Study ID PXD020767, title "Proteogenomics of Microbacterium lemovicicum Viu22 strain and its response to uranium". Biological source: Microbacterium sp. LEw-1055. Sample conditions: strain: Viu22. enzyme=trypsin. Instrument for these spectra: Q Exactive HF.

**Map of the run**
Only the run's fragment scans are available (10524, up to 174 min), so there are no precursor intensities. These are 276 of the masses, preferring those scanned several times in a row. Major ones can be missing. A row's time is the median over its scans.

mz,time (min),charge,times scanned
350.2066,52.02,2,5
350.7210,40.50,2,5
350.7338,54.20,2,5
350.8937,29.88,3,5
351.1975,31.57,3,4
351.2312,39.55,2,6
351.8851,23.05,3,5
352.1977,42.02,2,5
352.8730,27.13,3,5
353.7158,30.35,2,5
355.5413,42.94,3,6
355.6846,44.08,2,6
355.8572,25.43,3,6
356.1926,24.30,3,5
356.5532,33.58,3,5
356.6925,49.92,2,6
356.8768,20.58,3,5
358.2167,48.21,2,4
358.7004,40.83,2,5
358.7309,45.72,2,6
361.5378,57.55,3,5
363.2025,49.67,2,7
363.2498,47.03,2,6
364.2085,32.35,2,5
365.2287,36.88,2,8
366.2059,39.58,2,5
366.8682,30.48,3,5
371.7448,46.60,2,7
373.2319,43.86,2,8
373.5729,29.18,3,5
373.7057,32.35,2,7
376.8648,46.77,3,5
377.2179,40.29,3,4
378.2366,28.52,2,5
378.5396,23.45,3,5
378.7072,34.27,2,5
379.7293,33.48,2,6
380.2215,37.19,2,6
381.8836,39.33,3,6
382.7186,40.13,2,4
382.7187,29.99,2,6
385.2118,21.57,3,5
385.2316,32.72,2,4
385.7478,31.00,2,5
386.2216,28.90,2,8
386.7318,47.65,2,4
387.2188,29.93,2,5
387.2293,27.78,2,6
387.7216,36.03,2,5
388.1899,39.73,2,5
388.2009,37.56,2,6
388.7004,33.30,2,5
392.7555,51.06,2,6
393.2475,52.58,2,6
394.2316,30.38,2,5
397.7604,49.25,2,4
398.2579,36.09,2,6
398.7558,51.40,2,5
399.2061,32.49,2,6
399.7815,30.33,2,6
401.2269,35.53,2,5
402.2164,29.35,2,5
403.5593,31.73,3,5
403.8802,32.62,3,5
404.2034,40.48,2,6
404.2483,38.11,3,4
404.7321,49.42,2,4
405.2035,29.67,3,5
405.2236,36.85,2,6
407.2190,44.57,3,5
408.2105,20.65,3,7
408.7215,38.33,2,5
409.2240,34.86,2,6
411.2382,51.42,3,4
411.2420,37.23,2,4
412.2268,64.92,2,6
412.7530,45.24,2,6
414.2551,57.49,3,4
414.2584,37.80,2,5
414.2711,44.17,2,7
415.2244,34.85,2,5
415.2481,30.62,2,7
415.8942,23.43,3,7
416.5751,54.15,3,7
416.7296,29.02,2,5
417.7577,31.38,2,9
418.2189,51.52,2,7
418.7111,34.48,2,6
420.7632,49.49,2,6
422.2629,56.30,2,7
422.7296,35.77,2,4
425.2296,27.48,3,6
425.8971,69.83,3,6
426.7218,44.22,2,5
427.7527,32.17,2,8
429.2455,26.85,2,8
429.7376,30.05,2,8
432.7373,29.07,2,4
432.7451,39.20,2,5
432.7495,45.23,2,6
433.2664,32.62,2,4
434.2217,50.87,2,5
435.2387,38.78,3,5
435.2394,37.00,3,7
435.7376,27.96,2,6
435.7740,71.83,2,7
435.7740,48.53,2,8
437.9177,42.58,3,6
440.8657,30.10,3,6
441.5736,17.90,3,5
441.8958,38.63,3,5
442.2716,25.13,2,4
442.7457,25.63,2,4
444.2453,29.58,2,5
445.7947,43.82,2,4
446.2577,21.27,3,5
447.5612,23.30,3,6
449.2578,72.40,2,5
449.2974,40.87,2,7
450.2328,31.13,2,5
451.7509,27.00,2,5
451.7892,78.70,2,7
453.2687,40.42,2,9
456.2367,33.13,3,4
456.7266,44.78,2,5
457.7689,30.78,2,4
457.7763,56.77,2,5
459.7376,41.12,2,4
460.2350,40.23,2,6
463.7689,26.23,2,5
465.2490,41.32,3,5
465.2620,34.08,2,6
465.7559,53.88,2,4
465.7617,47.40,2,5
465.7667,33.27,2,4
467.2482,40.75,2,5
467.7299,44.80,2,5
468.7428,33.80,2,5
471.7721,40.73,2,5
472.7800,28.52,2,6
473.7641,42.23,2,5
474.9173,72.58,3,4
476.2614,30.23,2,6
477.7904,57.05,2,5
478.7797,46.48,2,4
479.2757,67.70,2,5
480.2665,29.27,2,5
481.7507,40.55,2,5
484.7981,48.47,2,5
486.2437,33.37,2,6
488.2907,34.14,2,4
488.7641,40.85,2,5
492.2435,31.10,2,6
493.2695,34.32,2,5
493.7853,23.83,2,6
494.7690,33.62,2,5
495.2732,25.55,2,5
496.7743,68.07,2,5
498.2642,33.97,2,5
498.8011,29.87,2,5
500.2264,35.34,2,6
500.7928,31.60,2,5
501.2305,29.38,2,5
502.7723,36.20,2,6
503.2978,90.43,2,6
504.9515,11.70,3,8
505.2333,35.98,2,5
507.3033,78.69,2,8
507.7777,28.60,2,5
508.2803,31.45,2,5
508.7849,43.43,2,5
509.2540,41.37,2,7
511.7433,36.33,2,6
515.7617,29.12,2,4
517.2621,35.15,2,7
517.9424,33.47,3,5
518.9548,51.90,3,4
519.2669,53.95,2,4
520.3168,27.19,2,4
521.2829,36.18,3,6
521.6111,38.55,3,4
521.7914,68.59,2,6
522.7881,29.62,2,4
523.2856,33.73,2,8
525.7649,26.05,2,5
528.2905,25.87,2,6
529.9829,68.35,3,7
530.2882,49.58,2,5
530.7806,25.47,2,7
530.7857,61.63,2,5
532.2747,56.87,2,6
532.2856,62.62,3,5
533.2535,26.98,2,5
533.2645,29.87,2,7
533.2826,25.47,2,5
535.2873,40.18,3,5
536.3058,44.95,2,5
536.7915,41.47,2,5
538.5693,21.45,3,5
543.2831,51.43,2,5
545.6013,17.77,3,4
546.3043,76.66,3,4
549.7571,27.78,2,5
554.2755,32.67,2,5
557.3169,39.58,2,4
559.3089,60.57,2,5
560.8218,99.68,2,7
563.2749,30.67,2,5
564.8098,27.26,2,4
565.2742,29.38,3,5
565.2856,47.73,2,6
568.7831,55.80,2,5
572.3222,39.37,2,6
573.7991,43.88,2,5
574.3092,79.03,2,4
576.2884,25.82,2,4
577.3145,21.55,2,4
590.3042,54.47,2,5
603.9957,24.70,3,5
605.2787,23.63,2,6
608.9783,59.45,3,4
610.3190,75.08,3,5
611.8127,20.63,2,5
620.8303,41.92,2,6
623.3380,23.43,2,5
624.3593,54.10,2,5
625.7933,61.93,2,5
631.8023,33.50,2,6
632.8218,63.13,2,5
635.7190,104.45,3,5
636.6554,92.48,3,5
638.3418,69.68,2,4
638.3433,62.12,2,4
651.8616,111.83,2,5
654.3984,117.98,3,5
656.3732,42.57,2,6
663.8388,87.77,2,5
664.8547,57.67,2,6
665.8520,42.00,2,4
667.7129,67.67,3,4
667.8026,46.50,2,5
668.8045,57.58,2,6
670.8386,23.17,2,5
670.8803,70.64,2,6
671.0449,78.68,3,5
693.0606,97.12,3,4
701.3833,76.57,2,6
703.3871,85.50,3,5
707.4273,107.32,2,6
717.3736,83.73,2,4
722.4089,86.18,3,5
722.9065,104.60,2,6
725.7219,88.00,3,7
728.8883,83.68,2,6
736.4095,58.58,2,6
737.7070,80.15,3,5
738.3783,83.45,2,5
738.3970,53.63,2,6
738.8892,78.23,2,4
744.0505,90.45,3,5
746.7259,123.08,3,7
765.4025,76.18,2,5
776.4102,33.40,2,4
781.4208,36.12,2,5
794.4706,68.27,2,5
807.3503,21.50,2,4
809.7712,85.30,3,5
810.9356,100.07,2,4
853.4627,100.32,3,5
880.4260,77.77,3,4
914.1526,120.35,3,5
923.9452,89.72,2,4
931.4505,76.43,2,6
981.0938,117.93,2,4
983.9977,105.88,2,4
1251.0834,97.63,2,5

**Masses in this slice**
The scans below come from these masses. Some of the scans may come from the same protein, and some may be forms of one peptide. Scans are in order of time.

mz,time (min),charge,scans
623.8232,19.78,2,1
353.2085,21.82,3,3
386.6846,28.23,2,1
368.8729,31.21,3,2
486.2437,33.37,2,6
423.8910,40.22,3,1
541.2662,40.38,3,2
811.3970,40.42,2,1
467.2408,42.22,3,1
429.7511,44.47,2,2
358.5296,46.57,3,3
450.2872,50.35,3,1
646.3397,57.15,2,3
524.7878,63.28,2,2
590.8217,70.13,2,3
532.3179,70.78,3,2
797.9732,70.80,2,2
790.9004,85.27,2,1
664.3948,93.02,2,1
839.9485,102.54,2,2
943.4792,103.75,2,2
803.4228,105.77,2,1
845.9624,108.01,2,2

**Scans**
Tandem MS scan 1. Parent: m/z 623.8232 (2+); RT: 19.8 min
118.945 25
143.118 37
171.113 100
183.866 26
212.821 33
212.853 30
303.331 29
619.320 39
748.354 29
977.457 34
Top candidate: VAVTQESTGGAAR [0.90]
Peak identities: {"143.118": "a2", "171.113": "b2", "619.320": "y7", "748.354": "y8", "977.457": "y10"}

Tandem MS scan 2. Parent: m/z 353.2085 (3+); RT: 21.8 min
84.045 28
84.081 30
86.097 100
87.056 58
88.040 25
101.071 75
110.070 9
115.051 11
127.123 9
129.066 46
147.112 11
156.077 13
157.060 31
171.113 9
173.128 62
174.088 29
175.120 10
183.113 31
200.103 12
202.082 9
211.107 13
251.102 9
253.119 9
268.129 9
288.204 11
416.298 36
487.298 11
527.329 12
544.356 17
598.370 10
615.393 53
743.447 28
Top candidate: NSLGAAQLRK [0.99]
Peak identities: {"84.045": "immonium Q-NH3", "84.081": "immonium K-NH3", "86.097": "immonium L/I", "87.056": "a1", "101.071": "immonium Q", "129.066": "int. GA", "147.112": "y1", "171.113": "int. LG", "174.088": "a2", "200.103": "int. AQ", "202.082": "b2", "416.298": "y3", "527.329": "y4-NH3", "544.356": "y4", "598.370": "y5-NH3", "615.393": "y5", "743.447": "y7"}

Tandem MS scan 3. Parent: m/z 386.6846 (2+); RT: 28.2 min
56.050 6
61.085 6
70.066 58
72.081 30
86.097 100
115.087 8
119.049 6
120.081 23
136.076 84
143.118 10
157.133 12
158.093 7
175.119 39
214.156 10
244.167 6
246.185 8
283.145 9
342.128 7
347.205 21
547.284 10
Top candidate: unknown

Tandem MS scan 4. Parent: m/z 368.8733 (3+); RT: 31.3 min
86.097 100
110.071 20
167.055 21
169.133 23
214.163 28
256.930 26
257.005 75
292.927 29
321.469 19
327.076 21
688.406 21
Top candidate: LSSEGPVLFR [0.55]
Source protein: Polyprenyl glycosylphosphotransferase (MTE01_00750, A0A4Y3QIV4, Microbacterium testaceum), if the peptide is right
Peak identities: {"86.097": "immonium L/I", "688.406": "y6"}

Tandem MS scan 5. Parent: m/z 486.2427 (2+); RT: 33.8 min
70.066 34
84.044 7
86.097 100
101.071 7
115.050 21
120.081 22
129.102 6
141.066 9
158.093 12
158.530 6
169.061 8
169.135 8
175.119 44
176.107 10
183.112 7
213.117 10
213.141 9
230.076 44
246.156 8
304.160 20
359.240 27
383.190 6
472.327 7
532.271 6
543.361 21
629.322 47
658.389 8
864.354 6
Top candidate: GGDLPVEER [0.99]
Source protein: a variant or close relative of NADH dehydrogenase (NS220_12280, A0A147EVG0, Microbacterium testaceum)
Peak identities: {"70.066": "immonium P", "84.044": "immonium E-H2O", "86.097": "immonium L/I", "115.050": "b2", "158.093": "y1-NH3", "175.119": "y1", "230.076": "b3", "304.160": "y2", "383.190": "int. GDLP", "532.271": "y4", "629.322": "y5"}

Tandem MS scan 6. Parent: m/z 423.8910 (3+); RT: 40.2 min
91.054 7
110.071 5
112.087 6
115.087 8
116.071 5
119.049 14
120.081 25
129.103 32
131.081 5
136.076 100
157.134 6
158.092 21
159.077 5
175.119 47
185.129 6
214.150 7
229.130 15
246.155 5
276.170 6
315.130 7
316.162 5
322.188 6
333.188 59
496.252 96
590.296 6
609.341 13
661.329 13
Top candidate: FKAAGDALYSAR [0.98]
Source protein: ATPase (RSA3_12130, A0A147F626, Microbacterium testaceum)
Peak identities: {"112.087": "immonium R-NH3", "120.081": "immonium F", "131.081": "int. SA-CO", "136.076": "immonium Y", "157.134": "int. AL-CO", "158.092": "y1-NH3", "159.077": "int. SA", "175.119": "y1", "185.129": "int. AL", "229.130": "y2-NH3", "246.155": "y2", "276.170": "b2", "315.130": "int. AAGD", "316.162": "y3-NH3", "333.188": "y3", "496.252": "y4", "590.296": "b6", "609.341": "y5", "661.329": "b7"}

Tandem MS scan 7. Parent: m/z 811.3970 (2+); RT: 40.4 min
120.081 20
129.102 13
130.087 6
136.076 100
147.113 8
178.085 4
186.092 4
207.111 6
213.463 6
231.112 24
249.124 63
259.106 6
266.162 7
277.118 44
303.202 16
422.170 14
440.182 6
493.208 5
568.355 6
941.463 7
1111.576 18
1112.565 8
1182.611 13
Top candidate: EFYAGLDEEHKGVK [0.99]
Peak identities: {"120.081": "immonium F", "129.102": "y1-H2O", "130.087": "y1-NH3", "136.076": "immonium Y", "147.113": "y1", "249.124": "a2", "259.106": "b2-H2O", "266.162": "int. HK", "277.118": "b2", "303.202": "y3", "422.170": "b3-H2O", "440.182": "b3", "493.208": "b4-H2O", "568.355": "y5", "941.463": "y8", "1111.576": "y10", "1182.611": "y11"}

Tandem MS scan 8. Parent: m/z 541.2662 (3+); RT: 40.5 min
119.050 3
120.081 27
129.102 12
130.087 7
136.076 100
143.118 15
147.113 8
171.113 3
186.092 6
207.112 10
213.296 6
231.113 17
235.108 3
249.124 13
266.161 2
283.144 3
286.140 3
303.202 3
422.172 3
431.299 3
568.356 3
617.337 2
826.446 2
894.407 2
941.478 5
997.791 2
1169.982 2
The same neutral mass as scan 7, at another charge and at about the same time. Shared peaks include scan 7's y1, y3, y5 and y8.
Top candidate: EFYAGLDEEHKGVK [0.90]
Peak identities: {"120.081": "immonium F", "129.102": "y1-H2O", "130.087": "y1-NH3", "136.076": "immonium Y", "143.118": "int. GL-CO", "147.113": "y1", "171.113": "int. GL", "207.112": "int. YA-CO", "235.108": "int. YA", "249.124": "a2", "266.161": "int. HK", "286.140": "int. GLD", "303.202": "y3", "422.172": "b3-H2O", "431.299": "y4", "568.356": "y5", "826.446": "y7", "941.478": "y8"}

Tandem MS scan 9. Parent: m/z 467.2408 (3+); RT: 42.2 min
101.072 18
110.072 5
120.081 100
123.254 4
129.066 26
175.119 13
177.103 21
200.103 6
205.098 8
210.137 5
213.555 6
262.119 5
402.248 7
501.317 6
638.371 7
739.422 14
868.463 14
Top candidate: AGGFAQETHVNIR [0.99]
Peak identities: {"101.072": "a2", "110.072": "immonium H", "120.081": "immonium F", "129.066": "b2", "175.119": "y1", "177.103": "int. GF-CO", "200.103": "int. AQ", "205.098": "int. GF", "262.119": "int. GGF", "402.248": "y3", "501.317": "y4", "638.371": "y5", "739.422": "y6", "868.463": "y7"}

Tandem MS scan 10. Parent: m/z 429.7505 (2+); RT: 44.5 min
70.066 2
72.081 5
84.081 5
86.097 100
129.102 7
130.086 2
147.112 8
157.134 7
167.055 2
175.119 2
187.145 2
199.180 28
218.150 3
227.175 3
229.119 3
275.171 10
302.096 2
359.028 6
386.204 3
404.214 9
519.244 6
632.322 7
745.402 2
Top candidate: LLIDEGAK [0.99]
Peak identities: {"84.081": "immonium K-NH3", "86.097": "immonium L/I", "129.102": "y1-H2O", "130.086": "y1-NH3", "147.112": "y1", "199.180": "a2", "218.150": "y2", "227.175": "b2", "229.119": "int. ID", "275.171": "y3", "302.096": "int. DEG", "386.204": "y4-H2O", "404.214": "y4", "519.244": "y5", "632.322": "y6", "745.402": "y7"}

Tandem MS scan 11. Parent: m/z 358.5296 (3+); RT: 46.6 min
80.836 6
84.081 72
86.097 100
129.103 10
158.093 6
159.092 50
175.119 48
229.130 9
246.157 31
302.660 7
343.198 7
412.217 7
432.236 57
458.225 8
Top candidate: KVDDALWAR [0.99]
Source protein: ATPase (RSA3_12130, A0A147F626, Microbacterium testaceum)
Peak identities: {"84.081": "immonium K-NH3", "86.097": "immonium L/I", "158.093": "y1-NH3", "159.092": "immonium W", "175.119": "y1", "229.130": "y2-NH3", "246.157": "y2", "343.198": "b3", "432.236": "y3", "458.225": "b4"}

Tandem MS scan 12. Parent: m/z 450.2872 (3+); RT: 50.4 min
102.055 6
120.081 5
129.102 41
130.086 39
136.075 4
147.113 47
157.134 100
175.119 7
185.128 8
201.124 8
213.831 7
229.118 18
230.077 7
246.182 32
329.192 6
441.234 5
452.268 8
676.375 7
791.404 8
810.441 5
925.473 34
Top candidate: unknown

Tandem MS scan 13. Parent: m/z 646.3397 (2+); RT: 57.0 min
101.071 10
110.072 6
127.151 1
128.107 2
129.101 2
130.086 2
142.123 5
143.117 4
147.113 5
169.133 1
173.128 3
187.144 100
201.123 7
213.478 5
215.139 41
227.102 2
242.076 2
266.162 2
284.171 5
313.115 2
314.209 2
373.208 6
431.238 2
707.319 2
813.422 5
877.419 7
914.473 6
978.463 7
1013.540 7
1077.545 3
Top candidate: TIVTGIEM[Oxidation]FHK [0.99]
Peak identities: {"110.072": "immonium H", "129.101": "y1-H2O", "130.086": "y1-NH3", "147.113": "y1", "173.128": "int. VT-CO", "187.144": "a2", "201.123": "int. VT", "215.139": "b2", "266.162": "y2-H2O", "284.171": "y2", "314.209": "b3", "431.238": "y3", "707.319": "y5", "813.422": "y7-CH4SO", "877.419": "y7", "914.473": "y8-CH4SO", "978.463": "y8", "1013.540": "y9-CH4SO", "1077.545": "y9"}

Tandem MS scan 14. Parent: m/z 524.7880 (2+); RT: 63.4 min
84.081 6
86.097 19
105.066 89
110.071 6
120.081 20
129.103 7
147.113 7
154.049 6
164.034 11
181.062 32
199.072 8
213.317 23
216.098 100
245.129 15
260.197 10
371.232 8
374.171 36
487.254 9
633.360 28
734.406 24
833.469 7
Top candidate: SQVTPFELK [0.99]
Peak identities: {"84.081": "immonium K-NH3", "86.097": "immonium L/I", "120.081": "immonium F", "129.103": "y1-H2O", "147.113": "y1", "199.072": "b2-NH3", "216.098": "b2", "245.129": "int. PF", "260.197": "y2", "371.232": "y3-H2O", "374.171": "int. PFE", "487.254": "int. PFEL", "633.360": "y5", "734.406": "y6", "833.469": "y7"}

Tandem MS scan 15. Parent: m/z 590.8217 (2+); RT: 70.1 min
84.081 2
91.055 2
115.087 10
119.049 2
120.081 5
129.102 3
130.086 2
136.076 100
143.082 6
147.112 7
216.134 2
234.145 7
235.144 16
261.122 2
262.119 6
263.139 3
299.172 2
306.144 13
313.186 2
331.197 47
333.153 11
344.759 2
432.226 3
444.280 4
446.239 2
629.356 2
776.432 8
Top candidate: AAYVFNALPSK [0.99]
Peak identities: {"84.081": "immonium K-NH3", "115.087": "a2", "120.081": "immonium F", "129.102": "y1-H2O", "130.086": "y1-NH3", "136.076": "immonium Y", "143.082": "b2", "147.112": "y1", "216.134": "y2-H2O", "234.145": "y2", "235.144": "int. YV-CO", "262.119": "int. FN", "263.139": "int. YV", "299.172": "int. NAL", "306.144": "b3", "313.186": "y3-H2O", "331.197": "y3", "333.153": "int. FNA", "432.226": "int. VFNA", "444.280": "y4", "446.239": "int. FNAL", "629.356": "y6", "776.432": "y7"}

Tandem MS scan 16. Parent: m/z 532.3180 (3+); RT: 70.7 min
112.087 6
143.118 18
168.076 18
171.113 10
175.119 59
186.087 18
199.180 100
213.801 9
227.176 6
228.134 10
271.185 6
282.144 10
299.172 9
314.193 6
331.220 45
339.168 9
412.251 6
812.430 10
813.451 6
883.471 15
Top candidate: LIQGLGLAGVQVDRR [0.90]
Peak identities: {"112.087": "immonium R-NH3", "143.118": "int. GL-CO", "171.113": "int. GL", "175.119": "y1", "186.087": "int. QG", "199.180": "a2", "227.176": "b2", "228.134": "int. VQ", "299.172": "int. IQG", "314.193": "y2-NH3", "331.220": "y2", "412.251": "b4", "812.430": "y7-NH3", "883.471": "y8-NH3"}

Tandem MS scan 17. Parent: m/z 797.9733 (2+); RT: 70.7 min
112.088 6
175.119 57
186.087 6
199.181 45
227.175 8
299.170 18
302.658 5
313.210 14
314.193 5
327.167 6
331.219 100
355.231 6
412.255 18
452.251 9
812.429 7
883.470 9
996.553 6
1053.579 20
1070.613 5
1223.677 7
Same neutral mass as scan 16, in a different charge state and at about the same time. Shared peaks include that scan's b2, b4, y1 and y2.
Top candidate: LIQGLGLAGVQVDRR [0.90]
Peak identities: {"112.088": "immonium R-NH3", "175.119": "y1", "186.087": "int. QG", "199.181": "a2", "227.175": "b2", "299.170": "int. IQG", "313.210": "y2-H2O", "314.193": "y2-NH3", "331.219": "y2", "355.231": "b3", "412.255": "b4", "812.429": "y7-NH3", "883.470": "y8-NH3", "996.553": "y9-NH3", "1053.579": "y10-NH3", "1070.613": "y10", "1223.677": "y12-NH3"}

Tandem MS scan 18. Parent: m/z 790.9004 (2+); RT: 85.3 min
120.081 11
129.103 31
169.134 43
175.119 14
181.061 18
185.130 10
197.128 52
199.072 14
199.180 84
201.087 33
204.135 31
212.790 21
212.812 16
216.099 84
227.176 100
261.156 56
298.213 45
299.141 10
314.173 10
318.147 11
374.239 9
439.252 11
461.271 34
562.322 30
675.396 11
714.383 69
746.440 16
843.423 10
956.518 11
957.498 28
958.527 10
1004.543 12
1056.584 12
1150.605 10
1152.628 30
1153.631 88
Top candidate: SQTNFEQALTSLGGK [0.99]
Peak identities: {"120.081": "immonium F", "129.103": "y1-H2O", "199.072": "b2-NH3", "204.135": "y2", "216.099": "b2", "261.156": "y3", "299.141": "b3-H2O", "374.239": "y4", "461.271": "y5", "562.322": "y6", "675.396": "y7", "746.440": "y8", "1150.605": "y11"}

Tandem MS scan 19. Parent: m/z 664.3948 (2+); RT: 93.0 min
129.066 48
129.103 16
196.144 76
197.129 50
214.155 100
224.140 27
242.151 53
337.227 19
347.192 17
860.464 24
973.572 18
Top candidate: QILISELALAEK [0.90]
Source protein: CarD family transcriptional regulator (NMQ05_13695, A0ACD4B3E5, Microbacterium maritypicum)
Peak identities: {"129.103": "y1-H2O", "214.155": "a2", "224.140": "b2-H2O", "242.151": "b2", "337.227": "b3-H2O", "347.192": "y3", "860.464": "y8", "973.572": "y9"}

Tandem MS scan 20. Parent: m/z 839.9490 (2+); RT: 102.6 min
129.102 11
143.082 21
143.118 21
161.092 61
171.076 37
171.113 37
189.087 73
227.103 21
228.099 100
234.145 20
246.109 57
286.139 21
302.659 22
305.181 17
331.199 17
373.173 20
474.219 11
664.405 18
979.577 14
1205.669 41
Top candidate: TSGLDPETTLFIVASK [0.90]
Peak identities: {"129.102": "y1-H2O", "143.118": "int. GL-CO", "161.092": "a2", "171.076": "b2-H2O", "171.113": "int. GL", "189.087": "b2", "227.103": "int. PE", "228.099": "b3-H2O", "234.145": "y2", "246.109": "b3", "286.139": "int. GLD", "305.181": "y3", "373.173": "int. SGLD", "474.219": "b5", "664.405": "y6", "979.577": "y9", "1205.669": "y11"}

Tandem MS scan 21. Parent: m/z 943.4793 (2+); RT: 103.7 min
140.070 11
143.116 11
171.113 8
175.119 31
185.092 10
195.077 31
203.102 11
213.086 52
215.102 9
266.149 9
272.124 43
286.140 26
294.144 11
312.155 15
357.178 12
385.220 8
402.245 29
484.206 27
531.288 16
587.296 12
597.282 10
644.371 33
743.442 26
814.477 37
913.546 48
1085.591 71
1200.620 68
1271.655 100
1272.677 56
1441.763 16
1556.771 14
Top candidate: ETVDGLADGDVAVLENLR [0.99]
Peak identities: {"143.116": "int. GL-CO", "171.113": "int. GL", "175.119": "y1", "203.102": "a2", "213.086": "b2-H2O", "215.102": "int. VD", "272.124": "int. VDG", "286.140": "int. DGL", "312.155": "b3-H2O", "357.178": "int. LEN", "385.220": "y3-NH3", "402.245": "y3", "484.206": "b5-H2O", "531.288": "y4", "597.282": "b6-H2O", "644.371": "y5", "743.442": "y6", "814.477": "y7", "913.546": "y8", "1085.591": "y10", "1200.620": "y11", "1271.655": "y12", "1441.763": "y14"}

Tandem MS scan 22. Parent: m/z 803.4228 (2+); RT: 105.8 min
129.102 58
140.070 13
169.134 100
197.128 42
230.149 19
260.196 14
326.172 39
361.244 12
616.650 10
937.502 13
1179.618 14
Top candidate: ETPVELSFDQVTKL [0.90]
Peak identities: {"260.196": "y2", "361.244": "y3", "937.502": "y8", "1179.618": "y10"}

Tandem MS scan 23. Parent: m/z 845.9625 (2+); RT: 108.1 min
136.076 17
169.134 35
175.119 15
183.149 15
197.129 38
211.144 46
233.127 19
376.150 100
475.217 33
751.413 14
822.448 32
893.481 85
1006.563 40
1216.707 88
Top candidate: VPYDPLIAAGSAITFR [0.90]
Peak identities: {"136.076": "immonium Y", "169.134": "a2", "175.119": "y1", "183.149": "int. PL-CO", "197.129": "b2", "211.144": "int. PL", "376.150": "int. PYD", "475.217": "b4", "751.413": "y7", "822.448": "y8", "893.481": "y9", "1006.563": "y10", "1216.707": "y12"}

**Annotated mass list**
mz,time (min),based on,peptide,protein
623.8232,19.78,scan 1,VAVTQESTGGAAR,-
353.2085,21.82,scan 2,NSLGAAQLRK,-
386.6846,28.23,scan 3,unknown,-
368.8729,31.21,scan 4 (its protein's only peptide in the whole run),LSSEGPVLFR (uncertain),"Polyprenyl glycosylphosphotransferase (A0A4Y3QIV4), if the peptide is right (rests on one peptide)"
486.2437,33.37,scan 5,GGDLPVEER,a variant or close relative of NADH dehydrogenase (A0A147EVG0)
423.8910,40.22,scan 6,FKAAGDALYSAR,ATPase (A0A147F626)
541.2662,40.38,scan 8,EFYAGLDEEHKGVK,-
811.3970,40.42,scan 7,EFYAGLDEEHKGVK,-
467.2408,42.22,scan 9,AGGFAQETHVNIR,-
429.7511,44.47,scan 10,LLIDEGAK,-
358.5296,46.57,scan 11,KVDDALWAR,ATPase (A0A147F626)
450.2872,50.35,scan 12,unknown,-
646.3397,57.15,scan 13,TIVTGIEM[Oxidation]FHK,-
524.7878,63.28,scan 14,SQVTPFELK,-
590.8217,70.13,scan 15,AAYVFNALPSK,-
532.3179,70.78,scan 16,LIQGLGLAGVQVDRR,-
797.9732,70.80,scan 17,LIQGLGLAGVQVDRR,-
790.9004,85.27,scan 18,SQTNFEQALTSLGGK,-
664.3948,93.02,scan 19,QILISELALAEK,CarD family transcriptional regulator (A0ACD4B3E5)
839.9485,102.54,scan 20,TSGLDPETTLFIVASK,-
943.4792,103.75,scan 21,ETVDGLADGDVAVLENLR,-
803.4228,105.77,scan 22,ETPVELSFDQVTKL,-
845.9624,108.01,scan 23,VPYDPLIAAGSAITFR,-

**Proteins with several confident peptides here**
- Scans 6 and 11: 2 peptides of ATPase (RSA3_12130, A0A147F626, Microbacterium testaceum). These scans cover residues 231-251 of its 393 residues.